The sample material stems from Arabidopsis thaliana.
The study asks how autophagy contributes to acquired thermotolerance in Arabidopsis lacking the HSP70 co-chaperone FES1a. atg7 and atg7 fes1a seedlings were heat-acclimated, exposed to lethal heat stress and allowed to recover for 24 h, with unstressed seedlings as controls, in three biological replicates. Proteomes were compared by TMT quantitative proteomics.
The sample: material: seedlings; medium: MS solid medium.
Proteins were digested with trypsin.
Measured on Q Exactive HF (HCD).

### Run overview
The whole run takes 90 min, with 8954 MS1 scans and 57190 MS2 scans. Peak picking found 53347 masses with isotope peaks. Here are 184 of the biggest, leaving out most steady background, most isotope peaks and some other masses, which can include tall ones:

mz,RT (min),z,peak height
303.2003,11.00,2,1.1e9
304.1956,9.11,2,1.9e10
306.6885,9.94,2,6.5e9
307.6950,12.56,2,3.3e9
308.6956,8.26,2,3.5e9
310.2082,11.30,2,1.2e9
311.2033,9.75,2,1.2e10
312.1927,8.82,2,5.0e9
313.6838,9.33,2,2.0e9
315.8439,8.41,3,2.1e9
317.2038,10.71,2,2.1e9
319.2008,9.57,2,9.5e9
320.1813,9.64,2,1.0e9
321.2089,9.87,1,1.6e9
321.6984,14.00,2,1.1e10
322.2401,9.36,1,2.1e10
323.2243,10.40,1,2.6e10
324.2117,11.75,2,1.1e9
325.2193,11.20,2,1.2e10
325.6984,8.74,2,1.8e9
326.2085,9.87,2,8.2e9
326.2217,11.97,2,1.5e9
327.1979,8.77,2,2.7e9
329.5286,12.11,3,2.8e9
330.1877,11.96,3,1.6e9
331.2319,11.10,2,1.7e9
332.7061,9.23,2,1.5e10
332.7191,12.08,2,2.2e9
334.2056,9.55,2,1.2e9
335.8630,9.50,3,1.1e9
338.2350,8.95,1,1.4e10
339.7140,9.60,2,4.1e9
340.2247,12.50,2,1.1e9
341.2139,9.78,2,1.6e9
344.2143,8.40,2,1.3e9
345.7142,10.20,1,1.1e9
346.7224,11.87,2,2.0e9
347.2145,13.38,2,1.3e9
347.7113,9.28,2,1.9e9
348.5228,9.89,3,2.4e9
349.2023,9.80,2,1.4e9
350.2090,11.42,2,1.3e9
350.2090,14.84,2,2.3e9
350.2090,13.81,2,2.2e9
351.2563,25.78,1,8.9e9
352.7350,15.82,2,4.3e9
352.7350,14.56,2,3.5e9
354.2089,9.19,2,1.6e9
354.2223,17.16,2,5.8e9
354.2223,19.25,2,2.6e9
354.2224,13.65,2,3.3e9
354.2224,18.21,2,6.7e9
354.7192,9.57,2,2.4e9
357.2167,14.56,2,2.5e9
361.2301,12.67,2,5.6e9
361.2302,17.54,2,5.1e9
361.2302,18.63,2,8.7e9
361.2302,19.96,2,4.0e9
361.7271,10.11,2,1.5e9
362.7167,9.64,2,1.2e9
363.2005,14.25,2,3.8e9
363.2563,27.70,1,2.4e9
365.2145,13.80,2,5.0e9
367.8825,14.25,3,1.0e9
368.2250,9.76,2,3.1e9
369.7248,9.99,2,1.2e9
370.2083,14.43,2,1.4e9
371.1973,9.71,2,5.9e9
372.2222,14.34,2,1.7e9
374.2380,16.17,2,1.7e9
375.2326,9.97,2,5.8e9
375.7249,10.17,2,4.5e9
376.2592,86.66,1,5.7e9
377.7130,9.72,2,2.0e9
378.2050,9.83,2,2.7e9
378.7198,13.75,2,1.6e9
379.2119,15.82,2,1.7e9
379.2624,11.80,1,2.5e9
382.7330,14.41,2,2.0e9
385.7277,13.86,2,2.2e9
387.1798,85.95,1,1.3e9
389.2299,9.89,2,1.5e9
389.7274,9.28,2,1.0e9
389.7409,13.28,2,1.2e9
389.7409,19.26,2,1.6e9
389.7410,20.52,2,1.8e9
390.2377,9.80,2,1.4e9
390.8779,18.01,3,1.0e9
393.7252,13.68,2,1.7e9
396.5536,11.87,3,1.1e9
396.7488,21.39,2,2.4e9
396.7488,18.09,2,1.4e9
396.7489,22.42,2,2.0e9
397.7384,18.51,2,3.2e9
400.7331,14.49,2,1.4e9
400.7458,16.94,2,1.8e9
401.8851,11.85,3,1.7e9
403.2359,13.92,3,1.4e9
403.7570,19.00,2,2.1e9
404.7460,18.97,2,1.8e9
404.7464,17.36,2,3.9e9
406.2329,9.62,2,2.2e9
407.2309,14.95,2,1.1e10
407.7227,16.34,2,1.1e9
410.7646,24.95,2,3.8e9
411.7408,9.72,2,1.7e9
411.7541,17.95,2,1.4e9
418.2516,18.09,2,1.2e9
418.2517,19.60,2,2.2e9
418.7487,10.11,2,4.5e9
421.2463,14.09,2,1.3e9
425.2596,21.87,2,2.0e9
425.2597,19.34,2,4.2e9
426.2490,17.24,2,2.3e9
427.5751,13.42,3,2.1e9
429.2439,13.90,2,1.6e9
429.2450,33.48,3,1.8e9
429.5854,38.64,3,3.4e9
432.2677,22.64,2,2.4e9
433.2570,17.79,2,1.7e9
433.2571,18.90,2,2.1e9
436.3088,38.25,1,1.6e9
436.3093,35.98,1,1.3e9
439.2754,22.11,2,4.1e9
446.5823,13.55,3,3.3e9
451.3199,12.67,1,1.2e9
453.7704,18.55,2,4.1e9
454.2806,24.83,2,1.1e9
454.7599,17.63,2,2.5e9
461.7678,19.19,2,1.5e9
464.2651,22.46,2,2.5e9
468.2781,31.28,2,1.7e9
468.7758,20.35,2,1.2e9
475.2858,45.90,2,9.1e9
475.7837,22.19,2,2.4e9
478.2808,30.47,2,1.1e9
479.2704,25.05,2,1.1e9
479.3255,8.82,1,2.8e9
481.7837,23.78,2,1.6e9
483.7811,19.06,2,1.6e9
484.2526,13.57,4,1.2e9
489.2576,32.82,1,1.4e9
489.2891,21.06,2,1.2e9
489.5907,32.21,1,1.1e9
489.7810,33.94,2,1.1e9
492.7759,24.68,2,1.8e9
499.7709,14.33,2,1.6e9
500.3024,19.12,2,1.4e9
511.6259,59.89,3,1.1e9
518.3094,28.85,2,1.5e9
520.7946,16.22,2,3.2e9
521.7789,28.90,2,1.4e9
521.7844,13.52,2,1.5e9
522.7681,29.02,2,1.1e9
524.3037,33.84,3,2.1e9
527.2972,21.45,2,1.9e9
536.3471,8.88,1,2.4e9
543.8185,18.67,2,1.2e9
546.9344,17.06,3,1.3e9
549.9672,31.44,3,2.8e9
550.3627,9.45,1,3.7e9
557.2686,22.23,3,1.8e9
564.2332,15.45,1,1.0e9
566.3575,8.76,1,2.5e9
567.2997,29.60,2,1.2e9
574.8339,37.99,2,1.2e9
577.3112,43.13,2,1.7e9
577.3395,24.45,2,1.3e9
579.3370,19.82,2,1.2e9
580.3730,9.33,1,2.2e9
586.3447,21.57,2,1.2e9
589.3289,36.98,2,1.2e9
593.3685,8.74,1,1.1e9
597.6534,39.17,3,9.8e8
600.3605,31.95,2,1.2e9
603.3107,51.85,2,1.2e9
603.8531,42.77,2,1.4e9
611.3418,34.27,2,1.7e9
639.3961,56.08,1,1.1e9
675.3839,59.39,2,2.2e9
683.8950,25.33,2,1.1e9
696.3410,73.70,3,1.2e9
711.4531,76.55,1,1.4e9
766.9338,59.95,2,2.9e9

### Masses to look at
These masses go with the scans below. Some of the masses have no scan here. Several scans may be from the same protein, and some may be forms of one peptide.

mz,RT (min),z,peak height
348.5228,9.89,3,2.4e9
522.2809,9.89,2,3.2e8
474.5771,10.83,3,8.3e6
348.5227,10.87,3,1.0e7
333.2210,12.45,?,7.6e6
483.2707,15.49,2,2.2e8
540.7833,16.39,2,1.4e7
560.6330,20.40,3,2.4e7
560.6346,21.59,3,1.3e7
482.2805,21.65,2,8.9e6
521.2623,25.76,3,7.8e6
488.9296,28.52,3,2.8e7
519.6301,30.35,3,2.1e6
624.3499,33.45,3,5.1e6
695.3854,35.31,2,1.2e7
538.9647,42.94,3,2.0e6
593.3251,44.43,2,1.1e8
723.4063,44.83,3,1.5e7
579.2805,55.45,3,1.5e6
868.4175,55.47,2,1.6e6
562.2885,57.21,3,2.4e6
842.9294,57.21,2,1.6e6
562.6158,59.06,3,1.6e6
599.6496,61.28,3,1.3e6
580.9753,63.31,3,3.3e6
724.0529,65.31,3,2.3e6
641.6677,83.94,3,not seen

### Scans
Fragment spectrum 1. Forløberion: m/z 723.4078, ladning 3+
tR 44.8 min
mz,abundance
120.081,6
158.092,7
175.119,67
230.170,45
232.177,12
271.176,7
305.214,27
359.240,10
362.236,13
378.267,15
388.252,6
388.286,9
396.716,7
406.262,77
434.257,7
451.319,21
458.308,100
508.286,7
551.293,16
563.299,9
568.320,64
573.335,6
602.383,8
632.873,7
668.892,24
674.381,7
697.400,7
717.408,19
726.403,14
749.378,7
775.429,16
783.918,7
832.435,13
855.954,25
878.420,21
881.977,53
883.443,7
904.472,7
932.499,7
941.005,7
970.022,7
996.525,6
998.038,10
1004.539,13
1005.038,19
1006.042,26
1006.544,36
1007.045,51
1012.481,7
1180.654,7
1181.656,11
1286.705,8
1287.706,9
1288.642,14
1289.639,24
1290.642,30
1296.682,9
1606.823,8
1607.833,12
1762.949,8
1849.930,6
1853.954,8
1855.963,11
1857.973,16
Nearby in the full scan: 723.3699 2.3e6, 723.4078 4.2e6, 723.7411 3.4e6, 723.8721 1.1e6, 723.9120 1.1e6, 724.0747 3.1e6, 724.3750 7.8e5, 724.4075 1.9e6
What each peak is:
| m/z | ion |
|---|---|
| 158.092 | y(1)-NH3 |
| 175.119 | y(1) |
| 271.176 | y(2)-NH3 |
| 305.214 | cleaved tag |
| 359.240 | y(3) |
| 378.267 | a(1) |
| 406.262 | b(1) |
| 458.308 | y(4) |
| 573.335 | y(5) |
| 602.383 | b(3) |
| 632.873 | b(6)²⁺ |
| 668.892 | y(9)²⁺ |
| 674.381 | y(6) |
| 697.400 | b(7)²⁺ |
| 717.408 | b(4) |
| 726.403 | y(10)²⁺ |
| 775.429 | y(7) |
| 783.918 | y(11)²⁺ |
| 832.435 | b(5) |
| 855.954 | b(10)²⁺ |
| 881.977 | y(13)²⁺ |
| 904.472 | y(8) |
| 932.499 | b(12)-NH3²⁺ |
| 941.005 | b(12)²⁺ |
| 1762.949 | y(13) |
Possible sequences:
- [TMTpro]-TPVDDK[TMTpro]ETTDVAIR - 99%
From: Probable carboxylesterase 13 (CXE13, Q9SMM9)

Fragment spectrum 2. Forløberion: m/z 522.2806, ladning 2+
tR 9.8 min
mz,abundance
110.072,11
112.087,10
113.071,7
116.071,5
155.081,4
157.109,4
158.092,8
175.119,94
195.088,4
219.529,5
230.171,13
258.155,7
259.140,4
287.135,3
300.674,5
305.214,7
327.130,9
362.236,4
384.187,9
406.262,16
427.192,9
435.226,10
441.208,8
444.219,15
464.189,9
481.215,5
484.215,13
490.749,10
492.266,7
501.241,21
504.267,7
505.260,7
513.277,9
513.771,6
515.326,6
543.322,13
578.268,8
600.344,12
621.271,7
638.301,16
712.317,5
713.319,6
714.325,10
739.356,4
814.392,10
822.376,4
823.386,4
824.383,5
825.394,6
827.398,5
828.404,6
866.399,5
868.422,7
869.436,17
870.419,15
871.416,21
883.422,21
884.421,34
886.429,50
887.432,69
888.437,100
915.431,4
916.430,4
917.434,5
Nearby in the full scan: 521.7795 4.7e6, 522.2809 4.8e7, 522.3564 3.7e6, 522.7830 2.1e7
What each peak is:
| m/z | ion |
|---|---|
| 110.072 | H immonium |
| 112.087 | R-NH3 immonium |
| 157.109 | y(1)-H2O |
| 158.092 | y(1)-NH3 |
| 175.119 | y(1) |
| 305.214 | cleaved tag |
| 327.130 | int GPGD |
| 406.262 | b(1) |
| 427.192 | y(4)-NH3 |
| 435.226 | b(6)²⁺ |
| 444.219 | y(4) |
| 484.215 | y(5)-NH3 |
| 501.241 | y(5) |
| 513.277 | parent-H2O²⁺ |
| 513.771 | parent-NH3²⁺ |
| 515.326 | a(2) |
| 543.322 | b(2) |
| 600.344 | b(3) |
| 621.271 | y(6)-NH3 |
| 638.301 | y(6) |
| 869.436 | b(6) |
Possible sequences:
- [TMTpro]-THGPGDR - 85%
- other - 15%
From: Cytochrome b6-f complex iron-sulfur subunit, chloroplastic (petC, Q9ZR03)

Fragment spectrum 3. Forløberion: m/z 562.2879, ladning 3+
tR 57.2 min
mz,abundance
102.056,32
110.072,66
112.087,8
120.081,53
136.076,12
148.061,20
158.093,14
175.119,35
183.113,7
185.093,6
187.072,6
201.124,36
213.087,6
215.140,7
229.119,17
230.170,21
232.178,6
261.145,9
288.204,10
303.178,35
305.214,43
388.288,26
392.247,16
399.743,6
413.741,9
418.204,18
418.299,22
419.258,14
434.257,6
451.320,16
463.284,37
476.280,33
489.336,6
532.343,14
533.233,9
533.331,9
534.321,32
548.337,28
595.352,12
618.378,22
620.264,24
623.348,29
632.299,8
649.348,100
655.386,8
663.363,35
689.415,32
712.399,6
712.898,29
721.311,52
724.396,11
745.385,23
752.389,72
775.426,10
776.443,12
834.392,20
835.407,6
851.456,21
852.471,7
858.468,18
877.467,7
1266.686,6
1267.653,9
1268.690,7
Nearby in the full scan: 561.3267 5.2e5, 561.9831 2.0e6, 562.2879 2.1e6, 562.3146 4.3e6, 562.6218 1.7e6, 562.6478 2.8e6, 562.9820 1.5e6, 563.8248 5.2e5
What each peak is:
| m/z | ion |
|---|---|
| 102.056 | E immonium |
| 112.087 | R-NH3 immonium |
| 120.081 | F immonium |
| 158.093 | y(1)-NH3 |
| 175.119 | y(1) |
| 303.178 | y(3) |
| 305.214 | cleaved tag |
| 418.204 | y(4) |
| 419.258 | b(1) |
| 476.280 | b(2) |
| 533.233 | y(5) |
| 595.352 | a(3) |
| 620.264 | y(6) |
| 623.348 | b(3) |
| 721.311 | y(7) |
| 724.396 | a(4) |
| 752.389 | b(4) |
| 834.392 | y(8) |
| 851.456 | b(5) |
| 1267.653 | b(9) |
Possible sequences:
- [TMTpro]-NGFEVITSDDAGR - 99%
From: Pyrrolidone-carboxylate peptidase (AN1_LOCUS4820, A0A654EUU9)

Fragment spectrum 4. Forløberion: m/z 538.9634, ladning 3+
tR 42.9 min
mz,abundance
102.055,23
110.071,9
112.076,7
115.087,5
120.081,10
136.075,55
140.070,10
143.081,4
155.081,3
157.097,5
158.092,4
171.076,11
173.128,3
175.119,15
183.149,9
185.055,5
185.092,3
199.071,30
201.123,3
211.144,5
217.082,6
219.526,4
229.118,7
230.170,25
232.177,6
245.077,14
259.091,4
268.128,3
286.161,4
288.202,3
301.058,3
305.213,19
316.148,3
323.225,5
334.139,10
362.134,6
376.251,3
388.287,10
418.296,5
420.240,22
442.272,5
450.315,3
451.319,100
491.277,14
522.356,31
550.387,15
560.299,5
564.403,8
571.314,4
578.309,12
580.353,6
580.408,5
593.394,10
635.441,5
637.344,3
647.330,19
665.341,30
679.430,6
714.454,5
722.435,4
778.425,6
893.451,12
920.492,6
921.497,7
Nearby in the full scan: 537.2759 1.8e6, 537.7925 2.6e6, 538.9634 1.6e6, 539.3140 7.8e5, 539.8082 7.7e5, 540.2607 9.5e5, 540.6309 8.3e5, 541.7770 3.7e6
What each peak is:
| m/z | ion |
|---|---|
| 102.055 | E immonium |
| 305.213 | cleaved tag |
| 316.148 | int SID |
| 420.240 | b(1) |
| 451.319 | y(1) |
| 491.277 | b(2) |
| 522.356 | y(2) |
| 560.299 | b(3)-H2O |
| 578.309 | b(3) |
| 593.394 | y(3) |
| 637.344 | a(4) |
| 647.330 | b(4)-H2O |
| 665.341 | b(4) |
| 722.435 | y(4) |
| 778.425 | b(5) |
| 893.451 | b(6) |
Possible sequences:
- [TMTpro]-N[Deamidated]ASSIDEAAK[TMTpro] - 99%
From: Hydroxymethylglutaryl-CoA synthase (HMGS, P54873)

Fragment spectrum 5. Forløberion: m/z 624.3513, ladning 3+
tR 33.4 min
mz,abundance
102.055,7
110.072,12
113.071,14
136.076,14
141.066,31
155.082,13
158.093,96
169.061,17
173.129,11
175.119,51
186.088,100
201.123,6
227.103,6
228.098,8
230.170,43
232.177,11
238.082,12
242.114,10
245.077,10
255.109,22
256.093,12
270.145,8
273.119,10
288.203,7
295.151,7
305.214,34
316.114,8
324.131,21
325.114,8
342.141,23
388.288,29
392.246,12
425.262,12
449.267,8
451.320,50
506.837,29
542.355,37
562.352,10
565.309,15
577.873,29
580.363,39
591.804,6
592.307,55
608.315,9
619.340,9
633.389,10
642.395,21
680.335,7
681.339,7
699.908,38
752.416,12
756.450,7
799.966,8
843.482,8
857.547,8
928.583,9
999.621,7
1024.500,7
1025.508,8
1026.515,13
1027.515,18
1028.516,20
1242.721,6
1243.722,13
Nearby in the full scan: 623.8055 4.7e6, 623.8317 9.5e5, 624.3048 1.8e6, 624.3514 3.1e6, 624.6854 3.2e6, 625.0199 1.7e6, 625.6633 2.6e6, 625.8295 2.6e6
What each peak is:
| m/z | ion |
|---|---|
| 102.055 | E immonium |
| 158.093 | a(2) |
| 169.061 | b(2)-NH3 |
| 173.129 | int SI-CO |
| 186.088 | b(2) |
| 201.123 | int SI |
| 245.077 | int DE |
| 255.109 | b(3)-H2O |
| 256.093 | b(3)-NH3 |
| 273.119 | b(3) |
| 305.214 | cleaved tag |
| 316.114 | int DEA |
| 342.141 | b(4)-H2O |
| 451.320 | y(1) |
| 506.837 | y(3)²⁺ |
| 542.355 | y(4)²⁺ |
| 562.352 | y(2)-H2O |
| 577.873 | y(5)²⁺ |
| 580.363 | y(2) |
| 633.389 | y(6)-H2O²⁺ |
| 642.395 | y(6)²⁺ |
| 699.908 | y(7)²⁺ |
| 756.450 | y(8)²⁺ |
| 799.966 | y(9)²⁺ |
| 843.482 | y(10)²⁺ |
Possible sequences:
- NASSIDEAAK[TMTpro]EK[TMTpro] - 99%
From: Hydroxymethylglutaryl-CoA synthase (HMGS, P54873)

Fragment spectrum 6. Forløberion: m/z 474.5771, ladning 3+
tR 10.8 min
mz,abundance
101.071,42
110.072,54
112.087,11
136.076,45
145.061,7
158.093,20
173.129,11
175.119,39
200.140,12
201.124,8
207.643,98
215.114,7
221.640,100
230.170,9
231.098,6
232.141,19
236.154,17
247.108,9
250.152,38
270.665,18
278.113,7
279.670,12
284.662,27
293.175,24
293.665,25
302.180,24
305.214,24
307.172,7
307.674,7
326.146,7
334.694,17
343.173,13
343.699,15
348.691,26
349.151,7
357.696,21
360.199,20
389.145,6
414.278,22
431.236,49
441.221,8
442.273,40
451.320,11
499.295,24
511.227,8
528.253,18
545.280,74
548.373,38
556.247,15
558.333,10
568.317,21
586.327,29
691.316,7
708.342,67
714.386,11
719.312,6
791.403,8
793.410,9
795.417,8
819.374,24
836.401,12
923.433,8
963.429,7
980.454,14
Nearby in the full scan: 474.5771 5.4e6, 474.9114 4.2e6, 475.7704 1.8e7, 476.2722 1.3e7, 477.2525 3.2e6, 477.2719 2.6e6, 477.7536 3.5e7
What each peak is:
| m/z | ion |
|---|---|
| 101.071 | Q immonium |
| 110.072 | H immonium |
| 112.087 | R-NH3 immonium |
| 136.076 | Y immonium |
| 145.061 | int GS |
| 158.093 | y(1)-NH3 |
| 175.119 | y(1) |
| 215.114 | y(2)-NH3 |
| 221.640 | b(1)²⁺ |
| 232.141 | y(2) |
| 250.152 | b(2)²⁺ |
| 278.113 | int YN |
| 284.662 | b(3)-H2O²⁺ |
| 293.665 | b(3)²⁺ |
| 305.214 | cleaved tag |
| 343.173 | y(3)-NH3 |
| 348.691 | b(4)-H2O²⁺ |
| 349.151 | int YNA |
| 357.696 | b(4)²⁺ |
| 360.199 | y(3) |
| 414.278 | a(1) |
| 431.236 | y(4) |
| 442.273 | b(1) |
| 499.295 | b(2) |
| 528.253 | y(5)-NH3 |
| 545.280 | y(5) |
| 558.333 | a(3) |
| 568.317 | b(3)-H2O |
| 586.327 | b(3) |
| 691.316 | y(6)-NH3 |
| 708.342 | y(6) |
| 714.386 | b(4) |
| 819.374 | y(7)-NH3 |
| 836.401 | y(7) |
| 923.433 | y(8) |
| 963.429 | y(9)-NH3 |
| 980.454 | y(9) |
Possible sequences:
- [TMTpro]-HGSQYNAQGR - 99%
From: Cytochrome b6-f complex iron-sulfur subunit, chloroplastic (petC, Q9ZR03)

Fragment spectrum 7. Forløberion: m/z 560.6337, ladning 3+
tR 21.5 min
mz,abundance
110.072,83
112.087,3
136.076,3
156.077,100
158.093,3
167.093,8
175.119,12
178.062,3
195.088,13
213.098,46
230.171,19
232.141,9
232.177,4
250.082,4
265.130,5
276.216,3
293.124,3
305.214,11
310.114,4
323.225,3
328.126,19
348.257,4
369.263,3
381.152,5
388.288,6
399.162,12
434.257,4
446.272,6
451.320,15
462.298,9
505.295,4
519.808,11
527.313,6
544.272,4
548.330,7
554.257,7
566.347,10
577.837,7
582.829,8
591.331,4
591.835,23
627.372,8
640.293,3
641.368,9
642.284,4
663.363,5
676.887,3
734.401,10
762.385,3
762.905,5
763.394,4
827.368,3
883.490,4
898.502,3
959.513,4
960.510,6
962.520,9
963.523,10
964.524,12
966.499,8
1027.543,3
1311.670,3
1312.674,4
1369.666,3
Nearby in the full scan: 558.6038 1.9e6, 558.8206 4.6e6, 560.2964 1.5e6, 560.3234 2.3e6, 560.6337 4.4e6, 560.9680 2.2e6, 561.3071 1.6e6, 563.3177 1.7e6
What each peak is:
| m/z | ion |
|---|---|
| 110.072 | H immonium |
| 156.077 | y(1) |
| 195.088 | y(2)-H2O |
| 213.098 | y(2) |
| 305.214 | cleaved tag |
| 310.114 | y(3)-H2O |
| 328.126 | y(3) |
| 369.263 | b(1)²⁺ |
| 381.152 | y(4)-H2O |
| 399.162 | y(4) |
| 462.298 | b(3)²⁺ |
| 519.808 | b(4)²⁺ |
| 582.829 | b(6)-H2O²⁺ |
| 591.835 | b(6)²⁺ |
| 641.368 | b(7)²⁺ |
| 642.284 | y(7) |
| 676.887 | b(8)²⁺ |
| 734.401 | b(9)²⁺ |
| 762.905 | b(10)²⁺ |
Possible sequences:
- [TMTpro]-K[TMTpro]GEDGSVAN[Deamidated]GH - 99%
From: Hydroxymethylglutaryl-CoA synthase (HMGS, P54873)

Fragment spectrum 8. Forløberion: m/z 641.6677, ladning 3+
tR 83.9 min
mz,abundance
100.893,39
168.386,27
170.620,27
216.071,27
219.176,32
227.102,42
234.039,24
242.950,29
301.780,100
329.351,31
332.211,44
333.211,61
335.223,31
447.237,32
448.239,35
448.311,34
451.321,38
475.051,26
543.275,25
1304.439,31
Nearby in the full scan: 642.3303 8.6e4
What each peak is: none made
Possible sequences: unassigned

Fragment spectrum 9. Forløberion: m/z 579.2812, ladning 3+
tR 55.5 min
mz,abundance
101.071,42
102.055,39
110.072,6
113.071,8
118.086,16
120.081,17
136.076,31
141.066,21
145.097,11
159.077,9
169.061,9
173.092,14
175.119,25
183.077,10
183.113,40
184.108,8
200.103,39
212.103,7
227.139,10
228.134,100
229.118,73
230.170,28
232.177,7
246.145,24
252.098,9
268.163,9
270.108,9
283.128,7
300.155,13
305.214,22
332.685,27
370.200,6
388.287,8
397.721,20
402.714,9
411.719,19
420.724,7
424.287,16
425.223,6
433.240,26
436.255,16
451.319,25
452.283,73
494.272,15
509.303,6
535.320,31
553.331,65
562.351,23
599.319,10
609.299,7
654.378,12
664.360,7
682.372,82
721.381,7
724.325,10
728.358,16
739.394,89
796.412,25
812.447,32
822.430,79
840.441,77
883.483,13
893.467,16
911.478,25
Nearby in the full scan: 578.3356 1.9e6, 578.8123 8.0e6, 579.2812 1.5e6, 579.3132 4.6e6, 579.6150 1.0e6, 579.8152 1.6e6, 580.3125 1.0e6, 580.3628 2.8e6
What each peak is:
| m/z | ion |
|---|---|
| 102.055 | E immonium |
| 136.076 | Y immonium |
| 175.119 | y(1) |
| 305.214 | cleaved tag |
| 436.255 | b(1) |
| 494.272 | y(4) |
| 599.319 | b(2) |
| 609.299 | y(5) |
| 724.325 | y(6) |
| 728.358 | b(3) |
Possible sequences:
- [TMTpro]-MYEANVDDVGYR - 90%
From: 187-kDa microtubule-associated protein AIR9 (AIR9, F4IIU4)

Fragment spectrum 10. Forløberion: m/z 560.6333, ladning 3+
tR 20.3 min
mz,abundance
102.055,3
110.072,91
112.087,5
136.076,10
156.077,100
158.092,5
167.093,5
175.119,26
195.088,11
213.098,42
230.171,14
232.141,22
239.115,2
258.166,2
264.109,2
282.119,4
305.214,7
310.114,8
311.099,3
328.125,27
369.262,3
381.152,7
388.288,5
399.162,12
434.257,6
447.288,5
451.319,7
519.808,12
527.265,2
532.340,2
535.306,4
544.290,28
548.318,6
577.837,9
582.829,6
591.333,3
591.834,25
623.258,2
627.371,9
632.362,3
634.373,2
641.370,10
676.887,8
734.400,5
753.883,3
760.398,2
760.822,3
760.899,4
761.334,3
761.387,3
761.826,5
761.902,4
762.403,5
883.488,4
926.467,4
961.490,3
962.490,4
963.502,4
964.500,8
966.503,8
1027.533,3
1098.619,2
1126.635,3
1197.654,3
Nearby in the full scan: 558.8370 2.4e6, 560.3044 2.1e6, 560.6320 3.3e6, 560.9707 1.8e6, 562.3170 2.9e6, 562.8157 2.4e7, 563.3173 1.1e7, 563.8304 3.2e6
Same precursor as scan 7. Shared peaks include scan 7's b(6)²⁺, b(7)²⁺, b(8)²⁺, b(9)²⁺, y(1), y(2), y(3) and y(4).
What each peak is:
| m/z | ion |
|---|---|
| 102.055 | E immonium |
| 110.072 | H immonium |
| 156.077 | y(1) |
| 195.088 | y(2)-H2O |
| 213.098 | y(2) |
| 305.214 | cleaved tag |
| 310.114 | y(3)-H2O |
| 311.099 | y(3)-NH3 |
| 328.125 | y(3) |
| 369.262 | b(1)²⁺ |
| 381.152 | y(4)-H2O |
| 399.162 | y(4) |
| 519.808 | b(4)²⁺ |
| 548.318 | b(5)²⁺ |
| 582.829 | b(6)-H2O²⁺ |
| 591.834 | b(6)²⁺ |
| 632.362 | b(7)-H2O²⁺ |
| 641.370 | b(7)²⁺ |
| 676.887 | b(8)²⁺ |
| 734.400 | b(9)²⁺ |
Possible sequences:
- [TMTpro]-K[TMTpro]GEDGSVAN[Deamidated]GH - 99%
From: Hydroxymethylglutaryl-CoA synthase (HMGS, P54873)

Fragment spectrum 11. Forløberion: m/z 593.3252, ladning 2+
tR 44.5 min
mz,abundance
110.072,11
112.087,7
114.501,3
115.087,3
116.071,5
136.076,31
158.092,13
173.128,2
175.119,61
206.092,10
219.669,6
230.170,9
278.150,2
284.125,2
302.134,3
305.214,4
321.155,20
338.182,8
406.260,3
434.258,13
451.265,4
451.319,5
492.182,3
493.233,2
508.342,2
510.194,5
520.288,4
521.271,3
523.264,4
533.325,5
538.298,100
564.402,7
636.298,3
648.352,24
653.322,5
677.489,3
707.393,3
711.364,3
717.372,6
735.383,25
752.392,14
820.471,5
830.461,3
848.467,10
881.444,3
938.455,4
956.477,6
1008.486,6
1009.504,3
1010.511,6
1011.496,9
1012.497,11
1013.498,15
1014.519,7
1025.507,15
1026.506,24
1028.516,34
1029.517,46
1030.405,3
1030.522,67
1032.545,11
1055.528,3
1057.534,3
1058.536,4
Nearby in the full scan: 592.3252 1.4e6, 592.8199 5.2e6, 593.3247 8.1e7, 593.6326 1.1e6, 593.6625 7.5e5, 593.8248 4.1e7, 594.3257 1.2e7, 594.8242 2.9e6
What each peak is:
| m/z | ion |
|---|---|
| 112.087 | R-NH3 immonium |
| 136.076 | Y immonium |
| 158.092 | y(1)-NH3 |
| 175.119 | y(1) |
| 284.125 | int VDS-H2O |
| 302.134 | int VDS |
| 305.214 | cleaved tag |
| 321.155 | y(2)-NH3 |
| 338.182 | y(2) |
| 406.260 | a(1) |
| 434.258 | b(1) |
| 451.265 | y(3) |
| 520.288 | y(4)-H2O |
| 521.271 | y(4)-NH3 |
| 533.325 | b(2) |
| 538.298 | y(4) |
| 636.298 | y(5)-NH3 |
| 648.352 | b(3) |
| 653.322 | y(5) |
| 707.393 | a(4) |
| 717.372 | b(4)-H2O |
| 735.383 | b(4) |
| 752.392 | y(6) |
| 820.471 | a(5) |
| 830.461 | b(5)-H2O |
| 848.467 | b(5) |
Possible sequences:
- [TMTpro]-EVDSLYR - 99%
From: Hydroxymethylglutaryl-CoA synthase (HMGS, P54873)

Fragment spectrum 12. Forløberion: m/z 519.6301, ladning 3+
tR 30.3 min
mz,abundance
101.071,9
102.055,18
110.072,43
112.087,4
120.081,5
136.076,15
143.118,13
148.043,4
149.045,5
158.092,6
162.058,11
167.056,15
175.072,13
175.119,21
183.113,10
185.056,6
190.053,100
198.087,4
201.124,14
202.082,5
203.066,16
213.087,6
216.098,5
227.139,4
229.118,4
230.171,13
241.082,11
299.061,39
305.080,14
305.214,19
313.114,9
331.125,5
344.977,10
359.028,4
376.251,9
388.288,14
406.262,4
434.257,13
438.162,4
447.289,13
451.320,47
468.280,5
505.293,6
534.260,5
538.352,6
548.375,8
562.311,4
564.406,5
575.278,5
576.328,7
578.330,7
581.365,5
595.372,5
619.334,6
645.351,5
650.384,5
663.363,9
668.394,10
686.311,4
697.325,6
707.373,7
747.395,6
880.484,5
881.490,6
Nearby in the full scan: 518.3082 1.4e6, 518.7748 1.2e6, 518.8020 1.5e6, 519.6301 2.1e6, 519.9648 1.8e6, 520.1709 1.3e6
What each peak is:
| m/z | ion |
|---|---|
| 101.071 | Q immonium |
| 102.055 | E immonium |
| 305.214 | cleaved tag |
| 406.262 | a(1) |
| 434.257 | b(1) |
| 451.320 | y(1) |
| 538.352 | y(2) |
| 562.311 | b(2) |
| 595.372 | y(3) |
| 645.351 | b(3)-H2O |
| 663.363 | b(3) |
Possible sequences:
- [TMTpro]-EQTVEAGSK[TMTpro] - 75%
- other - 25%
From: DENN (AEX-3) domain-containing protein (MOK9.21, F4JZV9), if the peptide is right

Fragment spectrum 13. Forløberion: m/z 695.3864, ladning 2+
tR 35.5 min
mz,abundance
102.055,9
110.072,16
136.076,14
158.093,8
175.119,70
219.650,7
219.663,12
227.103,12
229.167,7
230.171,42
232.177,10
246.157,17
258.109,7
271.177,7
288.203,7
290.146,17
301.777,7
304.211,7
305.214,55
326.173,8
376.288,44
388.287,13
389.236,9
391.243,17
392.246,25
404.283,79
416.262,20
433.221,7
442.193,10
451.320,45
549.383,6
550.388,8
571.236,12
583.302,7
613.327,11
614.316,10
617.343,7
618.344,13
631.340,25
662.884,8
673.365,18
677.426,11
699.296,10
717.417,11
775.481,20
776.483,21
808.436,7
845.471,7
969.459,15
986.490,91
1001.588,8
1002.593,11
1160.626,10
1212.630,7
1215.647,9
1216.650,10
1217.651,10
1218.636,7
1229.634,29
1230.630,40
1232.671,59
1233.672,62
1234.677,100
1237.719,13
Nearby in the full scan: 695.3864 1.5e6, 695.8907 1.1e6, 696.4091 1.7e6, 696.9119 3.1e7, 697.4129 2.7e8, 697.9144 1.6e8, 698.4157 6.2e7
What each peak is:
| m/z | ion |
|---|---|
| 102.055 | E immonium |
| 158.093 | y(1)-NH3 |
| 175.119 | y(1) |
| 271.177 | y(2)-NH3 |
| 288.203 | y(2) |
| 305.214 | cleaved tag |
| 376.288 | a(1) |
| 404.283 | b(1) |
| 416.262 | y(3) |
| 442.193 | int PSEQ |
| 571.236 | int PSEQE |
| 673.365 | y(5) |
| 699.296 | int PSEQEQ |
| 717.417 | b(4) |
| 845.471 | b(5) |
| 969.459 | y(8)-NH3 |
| 986.490 | y(8) |
| 1215.647 | b(8) |
| 1216.650 | b(8) 13C |
| 1217.651 | b(8) 13C2 |
Possible sequences:
- [TMTpro]-VPSEQEQLR - 99%
From: Regulator of nonsense transcripts 1 homolog (UPF1, Q9FJR0)

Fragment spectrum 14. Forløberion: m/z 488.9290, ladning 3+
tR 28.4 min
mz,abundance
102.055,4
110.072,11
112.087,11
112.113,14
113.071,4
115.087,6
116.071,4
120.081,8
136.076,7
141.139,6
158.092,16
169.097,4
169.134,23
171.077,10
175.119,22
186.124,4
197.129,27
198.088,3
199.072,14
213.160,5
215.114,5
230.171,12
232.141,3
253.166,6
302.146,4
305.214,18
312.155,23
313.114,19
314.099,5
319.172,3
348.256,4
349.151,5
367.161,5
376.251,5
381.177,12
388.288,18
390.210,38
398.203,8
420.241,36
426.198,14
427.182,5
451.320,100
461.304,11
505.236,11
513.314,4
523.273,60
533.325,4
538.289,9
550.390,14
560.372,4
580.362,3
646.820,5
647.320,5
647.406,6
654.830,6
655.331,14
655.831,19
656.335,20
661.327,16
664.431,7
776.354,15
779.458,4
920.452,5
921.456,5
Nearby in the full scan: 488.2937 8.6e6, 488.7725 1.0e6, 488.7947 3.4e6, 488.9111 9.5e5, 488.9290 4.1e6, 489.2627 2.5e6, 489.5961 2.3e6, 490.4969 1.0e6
What each peak is:
| m/z | ion |
|---|---|
| 112.087 | R-NH3 immonium |
| 158.092 | y(1)-NH3 |
| 175.119 | y(1) |
| 215.114 | y(2)-NH3 |
| 232.141 | y(2) |
| 302.146 | y(3)-NH3 |
| 305.214 | cleaved tag |
| 319.172 | y(3) |
| 390.210 | y(4) |
| 420.241 | b(1) |
| 505.236 | y(5) |
| 523.273 | y(10)²⁺ |
| 533.325 | b(2) |
| 538.289 | b(7)²⁺ |
| 661.327 | y(7) |
| 776.354 | y(8) |
Possible sequences:
- [TMTpro]-DLRDGVDASGR - 99%
From: Photosystem II 10 kDa polypeptide, chloroplastic (PSBR, P27202)

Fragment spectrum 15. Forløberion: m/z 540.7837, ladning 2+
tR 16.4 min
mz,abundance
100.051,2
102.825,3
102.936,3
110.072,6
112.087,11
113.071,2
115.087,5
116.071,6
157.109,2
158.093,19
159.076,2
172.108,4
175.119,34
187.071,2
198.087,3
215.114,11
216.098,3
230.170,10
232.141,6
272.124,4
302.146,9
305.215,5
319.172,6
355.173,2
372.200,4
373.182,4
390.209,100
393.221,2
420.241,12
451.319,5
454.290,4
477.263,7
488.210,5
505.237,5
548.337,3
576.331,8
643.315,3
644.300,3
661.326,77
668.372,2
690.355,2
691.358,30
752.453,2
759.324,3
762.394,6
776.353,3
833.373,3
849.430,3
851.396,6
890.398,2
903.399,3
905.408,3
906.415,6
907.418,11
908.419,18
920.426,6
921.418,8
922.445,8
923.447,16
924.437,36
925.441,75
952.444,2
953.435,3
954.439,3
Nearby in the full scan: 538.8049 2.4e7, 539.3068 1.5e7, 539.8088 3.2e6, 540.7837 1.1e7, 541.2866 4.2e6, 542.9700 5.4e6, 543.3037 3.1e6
Against scan 14, this peptide measures about 384.21 Da lighter. The peaks in common include scan 14's b(1), y(1), y(2), y(3), y(4), y(5) and y(7).
What each peak is:
| m/z | ion |
|---|---|
| 112.087 | R-NH3 immonium |
| 157.109 | y(1)-H2O |
| 158.093 | y(1)-NH3 |
| 159.076 | int AS |
| 175.119 | y(1) |
| 187.071 | int DA |
| 198.087 | int ASG-H2O |
| 215.114 | y(2)-NH3 |
| 216.098 | int ASG |
| 232.141 | y(2) |
| 272.124 | int GVD |
| 302.146 | y(3)-NH3 |
| 305.215 | cleaved tag |
| 319.172 | y(3) |
| 372.200 | y(4)-H2O |
| 373.182 | y(4)-NH3 |
| 390.209 | y(4) |
| 420.241 | b(1) |
| 477.263 | b(2) |
| 488.210 | y(5)-NH3 |
| 505.237 | y(5) |
| 548.337 | a(3) |
| 576.331 | b(3) |
| 643.315 | y(7)-H2O |
| 644.300 | y(7)-NH3 |
| 661.326 | y(7) |
| 691.358 | b(4) |
| 762.394 | b(5) |
| 849.430 | b(6) |
Possible sequences:
- [TMTpro]-DGVDASGR - 99%
From: Photosystem II 10 kDa polypeptide, chloroplastic (PSBR, P27202)

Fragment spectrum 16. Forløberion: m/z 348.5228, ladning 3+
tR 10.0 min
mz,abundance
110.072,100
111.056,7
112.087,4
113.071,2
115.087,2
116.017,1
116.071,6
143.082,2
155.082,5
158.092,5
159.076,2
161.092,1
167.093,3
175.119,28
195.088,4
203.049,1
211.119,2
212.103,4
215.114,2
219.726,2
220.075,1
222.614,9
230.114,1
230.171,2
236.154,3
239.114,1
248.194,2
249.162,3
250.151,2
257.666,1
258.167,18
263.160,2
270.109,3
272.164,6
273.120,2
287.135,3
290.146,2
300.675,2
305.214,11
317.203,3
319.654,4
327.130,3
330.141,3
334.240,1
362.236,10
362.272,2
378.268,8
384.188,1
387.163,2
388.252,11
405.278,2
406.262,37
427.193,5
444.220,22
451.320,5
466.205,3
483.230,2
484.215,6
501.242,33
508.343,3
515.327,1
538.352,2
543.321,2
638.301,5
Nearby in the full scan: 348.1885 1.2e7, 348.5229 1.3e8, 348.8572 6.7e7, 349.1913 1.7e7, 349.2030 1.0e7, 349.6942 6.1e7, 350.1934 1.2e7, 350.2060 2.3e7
The same neutral mass as scan 2, at another charge and at about the same time. Shared peaks include scan 2's b(1), b(2), y(1), y(4), y(5) and y(6).
What each peak is:
| m/z | ion |
|---|---|
| 110.072 | H immonium |
| 112.087 | R-NH3 immonium |
| 155.082 | int GP |
| 158.092 | y(1)-NH3 |
| 167.093 | int HG-CO |
| 175.119 | y(1) |
| 195.088 | int HG |
| 212.103 | int GPG |
| 222.614 | y(4)²⁺ |
| 263.160 | b(2)-H2O²⁺ |
| 270.109 | int PGD |
| 272.164 | b(2)²⁺ |
| 273.120 | y(2)-NH3 |
| 290.146 | y(2) |
| 300.675 | b(3)²⁺ |
| 305.214 | cleaved tag |
| 319.654 | y(6)²⁺ |
| 327.130 | int GPGD |
| 330.141 | y(3)-NH3 |
| 378.268 | a(1) |
| 406.262 | b(1) |
| 427.193 | y(4)-NH3 |
| 444.220 | y(4) |
| 483.230 | y(5)-H2O |
| 484.215 | y(5)-NH3 |
| 501.242 | y(5) |
| 515.327 | a(2) |
| 543.321 | b(2) |
| 638.301 | y(6) |
Possible sequences:
- [TMTpro]-THGPGDR - 98%
From: Cytochrome b6-f complex iron-sulfur subunit, chloroplastic (petC, Q9ZR03)

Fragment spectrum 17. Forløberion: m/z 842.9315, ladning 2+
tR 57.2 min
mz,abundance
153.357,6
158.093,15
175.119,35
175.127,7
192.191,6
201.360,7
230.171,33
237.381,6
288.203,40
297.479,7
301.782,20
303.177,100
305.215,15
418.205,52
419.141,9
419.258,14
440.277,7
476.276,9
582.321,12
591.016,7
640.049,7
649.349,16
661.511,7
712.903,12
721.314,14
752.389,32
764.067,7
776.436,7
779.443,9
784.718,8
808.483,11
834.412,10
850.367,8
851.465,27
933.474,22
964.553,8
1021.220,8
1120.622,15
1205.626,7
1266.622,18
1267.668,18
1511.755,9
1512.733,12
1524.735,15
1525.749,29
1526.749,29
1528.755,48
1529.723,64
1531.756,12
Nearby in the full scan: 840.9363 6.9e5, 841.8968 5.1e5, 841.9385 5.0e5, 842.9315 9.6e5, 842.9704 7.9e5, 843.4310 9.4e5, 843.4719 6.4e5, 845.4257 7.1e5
Same neutral mass as scan 3, at another charge and at about the same time. Recurring here: that scan's b(2), b(4), b(5), b(9), y(1), y(3), y(4) and y(7).
What each peak is:
| m/z | ion |
|---|---|
| 158.093 | y(1)-NH3 |
| 175.119 | y(1) |
| 303.177 | y(3) |
| 305.215 | cleaved tag |
| 418.205 | y(4) |
| 419.141 | int TSDD |
| 419.258 | b(1) |
| 476.276 | b(2) |
| 721.314 | y(7) |
| 752.389 | b(4) |
| 834.412 | parent-NH3²⁺ |
| 851.465 | b(5) |
| 933.474 | y(9) |
| 964.553 | b(6) |
| 1267.668 | b(9) |
Possible sequences:
- [TMTpro]-NGFEVITSDDAGR - 90%
From: Pyrrolidone-carboxylate peptidase (AN1_LOCUS4820, A0A654EUU9)

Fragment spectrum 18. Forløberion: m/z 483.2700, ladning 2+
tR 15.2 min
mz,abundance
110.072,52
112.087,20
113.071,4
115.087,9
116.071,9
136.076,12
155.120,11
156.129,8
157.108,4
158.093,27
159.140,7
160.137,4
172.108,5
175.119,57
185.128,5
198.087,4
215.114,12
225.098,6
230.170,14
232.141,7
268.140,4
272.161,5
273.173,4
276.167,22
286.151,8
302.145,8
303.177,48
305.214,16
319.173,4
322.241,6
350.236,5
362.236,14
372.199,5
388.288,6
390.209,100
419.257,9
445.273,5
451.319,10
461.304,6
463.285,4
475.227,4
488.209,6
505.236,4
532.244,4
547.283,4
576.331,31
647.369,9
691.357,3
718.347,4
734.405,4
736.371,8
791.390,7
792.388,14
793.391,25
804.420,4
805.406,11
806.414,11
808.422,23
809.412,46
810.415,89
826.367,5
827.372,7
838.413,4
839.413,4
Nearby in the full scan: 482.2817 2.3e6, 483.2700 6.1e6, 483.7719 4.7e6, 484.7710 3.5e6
Against scan 15, the neutral mass is about 115.03 Da lighter. The peaks in common include scan 15's y(1), y(2), y(3), y(4) and y(5). Shifted by that mass: scan 15's b(2) to 362.236 (b(1) here), b(3) to 461.304 (b(2) here), b(4) to 576.331 (b(3) here), b(5) to 647.369 (b(4) here), b(6) to 734.405 (b(5) here).
What each peak is:
| m/z | ion |
|---|---|
| 112.087 | R-NH3 immonium |
| 157.108 | y(1)-H2O |
| 158.093 | y(1)-NH3 |
| 175.119 | y(1) |
| 215.114 | y(2)-NH3 |
| 232.141 | y(2) |
| 302.145 | y(3)-NH3 |
| 305.214 | cleaved tag |
| 319.173 | y(3) |
| 362.236 | b(1) |
| 372.199 | y(4)-H2O |
| 390.209 | y(4) |
| 461.304 | b(2) |
| 488.209 | y(5)-NH3 |
| 505.236 | y(5) |
| 576.331 | b(3) |
| 647.369 | b(4) |
| 734.405 | b(5) |
Possible sequences:
- [TMTpro]-GVDASGR - 99%
From: Photosystem II 10 kDa polypeptide, chloroplastic (PSBR, P27202)

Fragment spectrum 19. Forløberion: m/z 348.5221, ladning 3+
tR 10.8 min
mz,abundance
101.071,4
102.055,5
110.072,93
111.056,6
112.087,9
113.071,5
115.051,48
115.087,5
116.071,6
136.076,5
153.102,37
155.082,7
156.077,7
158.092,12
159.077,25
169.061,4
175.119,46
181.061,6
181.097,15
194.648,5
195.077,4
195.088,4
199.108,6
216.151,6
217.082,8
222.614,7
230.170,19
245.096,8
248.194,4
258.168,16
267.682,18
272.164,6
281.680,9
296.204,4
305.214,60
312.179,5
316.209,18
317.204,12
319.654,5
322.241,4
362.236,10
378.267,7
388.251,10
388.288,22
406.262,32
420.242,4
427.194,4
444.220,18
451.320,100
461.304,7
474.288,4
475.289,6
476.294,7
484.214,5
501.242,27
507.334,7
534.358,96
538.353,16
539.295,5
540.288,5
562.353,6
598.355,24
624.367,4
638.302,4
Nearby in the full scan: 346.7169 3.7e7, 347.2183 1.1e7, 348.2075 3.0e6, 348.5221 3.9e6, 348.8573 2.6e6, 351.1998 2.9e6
The same precursor as scan 16. Recurring here: that scan's b(1), b(2)²⁺, y(1), y(4), y(4)²⁺, y(5), y(6) and y(6)²⁺.
What each peak is:
| m/z | ion |
|---|---|
| 110.072 | H immonium |
| 112.087 | R-NH3 immonium |
| 158.092 | y(1)-NH3 |
| 175.119 | y(1) |
| 222.614 | y(4)²⁺ |
| 272.164 | b(2)²⁺ |
| 305.214 | cleaved tag |
| 319.654 | y(6)²⁺ |
| 378.267 | a(1) |
| 406.262 | b(1) |
| 427.194 | y(4)-NH3 |
| 444.220 | y(4) |
| 484.214 | y(5)-NH3 |
| 501.242 | y(5) |
| 638.302 | y(6) |
Possible sequences:
- [TMTpro]-THGPGDR - 90%
From: Cytochrome b6-f complex iron-sulfur subunit, chloroplastic (petC, Q9ZR03)

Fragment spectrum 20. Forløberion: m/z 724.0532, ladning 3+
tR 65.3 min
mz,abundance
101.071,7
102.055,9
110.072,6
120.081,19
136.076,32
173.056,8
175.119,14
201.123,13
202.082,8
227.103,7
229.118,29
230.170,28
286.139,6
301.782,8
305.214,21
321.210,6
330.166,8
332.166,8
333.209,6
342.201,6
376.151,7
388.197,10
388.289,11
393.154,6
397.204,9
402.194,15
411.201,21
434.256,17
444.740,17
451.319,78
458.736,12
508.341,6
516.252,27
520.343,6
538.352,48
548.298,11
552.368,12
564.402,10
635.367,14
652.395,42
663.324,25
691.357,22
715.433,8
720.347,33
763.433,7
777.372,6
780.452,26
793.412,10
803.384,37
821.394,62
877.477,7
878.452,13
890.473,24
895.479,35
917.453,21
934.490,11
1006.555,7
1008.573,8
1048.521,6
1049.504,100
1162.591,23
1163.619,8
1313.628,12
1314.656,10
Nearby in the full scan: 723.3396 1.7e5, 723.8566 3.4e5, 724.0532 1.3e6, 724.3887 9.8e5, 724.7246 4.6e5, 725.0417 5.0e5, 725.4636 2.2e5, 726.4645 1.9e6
What each peak is:
| m/z | ion |
|---|---|
| 102.055 | E immonium |
| 173.056 | int DG |
| 201.123 | int ID-CO |
| 202.082 | int NS |
| 229.118 | int ID |
| 286.139 | int IDG |
| 305.214 | cleaved tag |
| 330.166 | int TID |
| 342.201 | int IDL |
| 434.256 | b(1) |
| 451.319 | y(1) |
| 520.343 | y(2)-H2O |
| 538.352 | y(2) |
| 548.298 | b(2) |
| 635.367 | y(3)-NH3 |
| 652.395 | y(3) |
| 663.324 | b(3) |
| 720.347 | b(4) |
| 763.433 | y(5)-NH3 |
| 780.452 | y(5) |
| 803.384 | b(5)-H2O |
| 821.394 | b(5) |
| 877.477 | y(6)-H2O |
| 878.452 | y(6)-NH3 |
| 895.479 | y(6) |
| 917.453 | b(6)-NH3 |
| 1049.504 | b(7) |
| 1162.591 | b(8) |
Possible sequences:
- [TMTpro]-ENDGTIDLIDGANSK[TMTpro] - 99%
From: 187-kDa microtubule-associated protein AIR9 (AIR9, F4IIU4)

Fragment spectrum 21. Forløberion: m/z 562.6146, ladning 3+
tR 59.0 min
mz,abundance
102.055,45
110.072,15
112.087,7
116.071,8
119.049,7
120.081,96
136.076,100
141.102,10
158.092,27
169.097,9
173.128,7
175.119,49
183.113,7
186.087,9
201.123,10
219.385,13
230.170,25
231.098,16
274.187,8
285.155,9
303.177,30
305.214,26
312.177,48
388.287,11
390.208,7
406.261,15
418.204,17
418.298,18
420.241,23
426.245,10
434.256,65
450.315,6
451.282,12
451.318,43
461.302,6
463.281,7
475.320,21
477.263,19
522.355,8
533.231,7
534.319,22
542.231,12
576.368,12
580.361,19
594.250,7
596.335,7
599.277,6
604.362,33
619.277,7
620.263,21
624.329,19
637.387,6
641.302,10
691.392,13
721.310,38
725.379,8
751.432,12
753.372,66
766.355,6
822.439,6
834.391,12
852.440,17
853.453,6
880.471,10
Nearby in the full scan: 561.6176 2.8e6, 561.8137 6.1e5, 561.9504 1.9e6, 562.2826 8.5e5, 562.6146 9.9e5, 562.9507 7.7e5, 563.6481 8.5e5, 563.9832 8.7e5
Against scan 17, the neutral mass is about 0.97 Da heavier. The peaks in common include scan 17's y(1), y(3), y(4) and y(7). Shifted by that mass: that scan's b(1) to 420.241, b(4) to 753.372, b(5) to 852.440.
What each peak is:
| m/z | ion |
|---|---|
| 102.055 | E immonium |
| 112.087 | R-NH3 immonium |
| 120.081 | F immonium |
| 158.092 | y(1)-NH3 |
| 175.119 | y(1) |
| 303.177 | y(3) |
| 305.214 | cleaved tag |
| 418.204 | y(4) |
| 420.241 | b(1) |
| 477.263 | b(2) |
| 533.231 | y(5) |
| 596.335 | a(3) |
| 620.263 | y(6) |
| 624.329 | b(3) |
| 721.310 | y(7) |
| 725.379 | a(4) |
| 753.372 | b(4) |
| 834.391 | y(8) |
| 852.440 | b(5) |
Possible sequences:
- [TMTpro]-N[Deamidated]GFEVITSDDAGR - 99%
From: Pyrrolidone-carboxylate peptidase (AN1_LOCUS4820, A0A654EUU9)

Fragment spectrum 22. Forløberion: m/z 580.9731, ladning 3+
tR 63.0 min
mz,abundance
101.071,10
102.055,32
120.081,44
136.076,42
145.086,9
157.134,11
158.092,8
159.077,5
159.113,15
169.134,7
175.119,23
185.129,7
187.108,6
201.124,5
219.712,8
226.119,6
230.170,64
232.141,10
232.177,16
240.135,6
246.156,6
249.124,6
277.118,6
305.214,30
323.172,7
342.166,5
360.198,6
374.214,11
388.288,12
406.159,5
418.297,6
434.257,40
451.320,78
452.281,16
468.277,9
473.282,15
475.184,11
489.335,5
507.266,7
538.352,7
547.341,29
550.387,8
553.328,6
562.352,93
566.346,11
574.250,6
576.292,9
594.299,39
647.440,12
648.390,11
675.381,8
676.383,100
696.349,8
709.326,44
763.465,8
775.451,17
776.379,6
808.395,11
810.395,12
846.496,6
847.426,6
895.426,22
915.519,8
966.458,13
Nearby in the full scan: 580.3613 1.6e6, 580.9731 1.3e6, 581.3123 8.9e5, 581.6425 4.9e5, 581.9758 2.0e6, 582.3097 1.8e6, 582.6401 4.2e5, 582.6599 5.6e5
What each peak is:
| m/z | ion |
|---|---|
| 101.071 | Q immonium |
| 102.055 | E immonium |
| 120.081 | F immonium |
| 158.092 | y(1)-NH3 |
| 159.077 | int AS |
| 159.113 | int SV-CO |
| 175.119 | y(1) |
| 187.108 | int SV |
| 232.141 | y(2) |
| 305.214 | cleaved tag |
| 360.198 | y(3) |
| 434.257 | b(1) |
| 507.266 | y(4) |
| 547.341 | b(2) |
| 576.292 | y(5)-H2O |
| 594.299 | y(5) |
| 648.390 | a(3) |
| 676.383 | b(3) |
| 709.326 | y(6) |
| 775.451 | b(4) |
| 808.395 | y(7) |
| 846.496 | b(5) |
| 895.426 | y(8) |
| 966.458 | y(9) |
Possible sequences:
- [TMTpro]-EIEVASVDSFQGR - 99%
From: Regulator of nonsense transcripts 1 homolog (UPF1, Q9FJR0)

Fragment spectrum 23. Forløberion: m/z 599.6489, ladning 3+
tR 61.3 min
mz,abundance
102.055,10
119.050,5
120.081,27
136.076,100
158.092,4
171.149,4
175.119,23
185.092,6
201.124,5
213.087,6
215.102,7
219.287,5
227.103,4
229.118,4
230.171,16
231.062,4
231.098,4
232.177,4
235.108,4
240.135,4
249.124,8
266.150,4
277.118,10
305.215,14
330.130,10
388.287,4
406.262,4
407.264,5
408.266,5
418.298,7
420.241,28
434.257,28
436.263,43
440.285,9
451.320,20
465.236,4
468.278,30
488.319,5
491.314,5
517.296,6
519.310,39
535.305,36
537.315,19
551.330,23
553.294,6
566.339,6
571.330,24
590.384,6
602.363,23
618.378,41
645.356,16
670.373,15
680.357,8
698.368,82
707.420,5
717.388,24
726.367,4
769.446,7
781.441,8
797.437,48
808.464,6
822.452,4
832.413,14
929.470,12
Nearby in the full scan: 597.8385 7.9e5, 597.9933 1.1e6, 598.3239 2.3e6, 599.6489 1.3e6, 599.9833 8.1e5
What each peak is:
| m/z | ion |
|---|---|
| 136.076 | Y immonium |
| 158.092 | y(1)-NH3 |
| 175.119 | y(1) |
| 305.215 | cleaved tag |
| 420.241 | b(1) |
| 465.236 | y(8)²⁺ |
| 488.319 | y(4) |
| 491.314 | a(2) |
| 519.310 | b(2) |
| 590.384 | a(3) |
| 602.363 | y(5) |
| 618.378 | b(3) |
| 717.388 | y(6) |
| 781.441 | b(4) |
| 832.413 | y(7) |
| 929.470 | y(8) |
Possible sequences:
- [TMTpro]-DVVYSPDN[Deamidated]NLSLR - 98%
From: Probable carboxylesterase 13 (CXE13, Q9SMM9)

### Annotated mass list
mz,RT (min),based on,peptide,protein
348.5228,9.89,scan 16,[TMTpro]-THGPGDR,petC
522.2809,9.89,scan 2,[TMTpro]-THGPGDR,petC
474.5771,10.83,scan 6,[TMTpro]-HGSQYNAQGR,petC
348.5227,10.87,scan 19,[TMTpro]-THGPGDR,petC
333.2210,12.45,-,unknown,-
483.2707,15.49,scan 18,[TMTpro]-GVDASGR,PSBR
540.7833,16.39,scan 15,[TMTpro]-DGVDASGR,PSBR
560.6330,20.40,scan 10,[TMTpro]-K[TMTpro]GEDGSVAN[Deamidated]GH,HMGS
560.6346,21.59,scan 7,[TMTpro]-K[TMTpro]GEDGSVAN[Deamidated]GH,HMGS
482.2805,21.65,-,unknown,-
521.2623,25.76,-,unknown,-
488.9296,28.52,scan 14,[TMTpro]-DLRDGVDASGR,PSBR
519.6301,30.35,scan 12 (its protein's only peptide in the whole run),[TMTpro]-EQTVEAGSK[TMTpro] (uncertain),"MOK9.21, if the peptide is right (rests on one peptide)"
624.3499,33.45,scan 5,NASSIDEAAK[TMTpro]EK[TMTpro],HMGS
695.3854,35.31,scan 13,[TMTpro]-VPSEQEQLR,UPF1
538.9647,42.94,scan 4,[TMTpro]-N[Deamidated]ASSIDEAAK[TMTpro],HMGS
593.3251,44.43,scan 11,[TMTpro]-EVDSLYR,HMGS
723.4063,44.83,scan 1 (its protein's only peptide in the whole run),[TMTpro]-TPVDDK[TMTpro]ETTDVAIR,CXE13 (rests on one peptide)
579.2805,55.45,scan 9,[TMTpro]-MYEANVDDVGYR,AIR9
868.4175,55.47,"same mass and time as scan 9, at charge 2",[TMTpro]-MYEANVDDVGYR,AIR9
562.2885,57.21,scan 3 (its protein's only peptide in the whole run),[TMTpro]-NGFEVITSDDAGR,Pyrrolidone-carboxylate peptidase (A0A654EUU9) (rests on one peptide)
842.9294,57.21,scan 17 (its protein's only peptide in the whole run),[TMTpro]-NGFEVITSDDAGR,Pyrrolidone-carboxylate peptidase (A0A654EUU9) (rests on one peptide)
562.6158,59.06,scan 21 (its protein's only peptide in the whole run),[TMTpro]-N[Deamidated]GFEVITSDDAGR,Pyrrolidone-carboxylate peptidase (A0A654EUU9) (rests on one peptide)
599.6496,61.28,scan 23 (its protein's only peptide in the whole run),[TMTpro]-DVVYSPDN[Deamidated]NLSLR,CXE13 (rests on one peptide)
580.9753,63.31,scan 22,[TMTpro]-EIEVASVDSFQGR,UPF1
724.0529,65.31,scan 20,[TMTpro]-ENDGTIDLIDGANSK[TMTpro],AIR9
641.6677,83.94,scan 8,unknown,-

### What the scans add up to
- Scans 1 and 23: 2 peptides of Probable carboxylesterase 13 (CXE13, Q9SMM9). These scans cover residues 44-56 and 207-220 of its 329 residues.
- Scans 2, 6, 16 and 19: 2 peptides of Cytochrome b6-f complex iron-sulfur subunit, chloroplastic (petC, Q9ZR03). These scans cover residues 121-127 and 178-187 of its 229 residues.
- Scans 4, 5, 7, 10 and 11: 4 peptides of Hydroxymethylglutaryl-CoA synthase (HMGS, P54873). These scans cover residues 269-280, 439-445 and 451-461 of its 461 residues.
- Scans 9 and 20: 2 peptides of 187-kDa microtubule-associated protein AIR9 (AIR9, F4IIU4). These scans cover residues 1318-1332 and 1537-1548 of its 1708 residues.
- Scans 13 and 22: 2 peptides of Regulator of nonsense transcripts 1 homolog (UPF1, Q9FJR0). These scans cover residues 264-272 and 840-852 of its 1254 residues.
- Scans 14, 15 and 18: 3 peptides of Photosystem II 10 kDa polypeptide, chloroplastic (PSBR, P27202). These scans cover residues 60-70 of its 140 residues.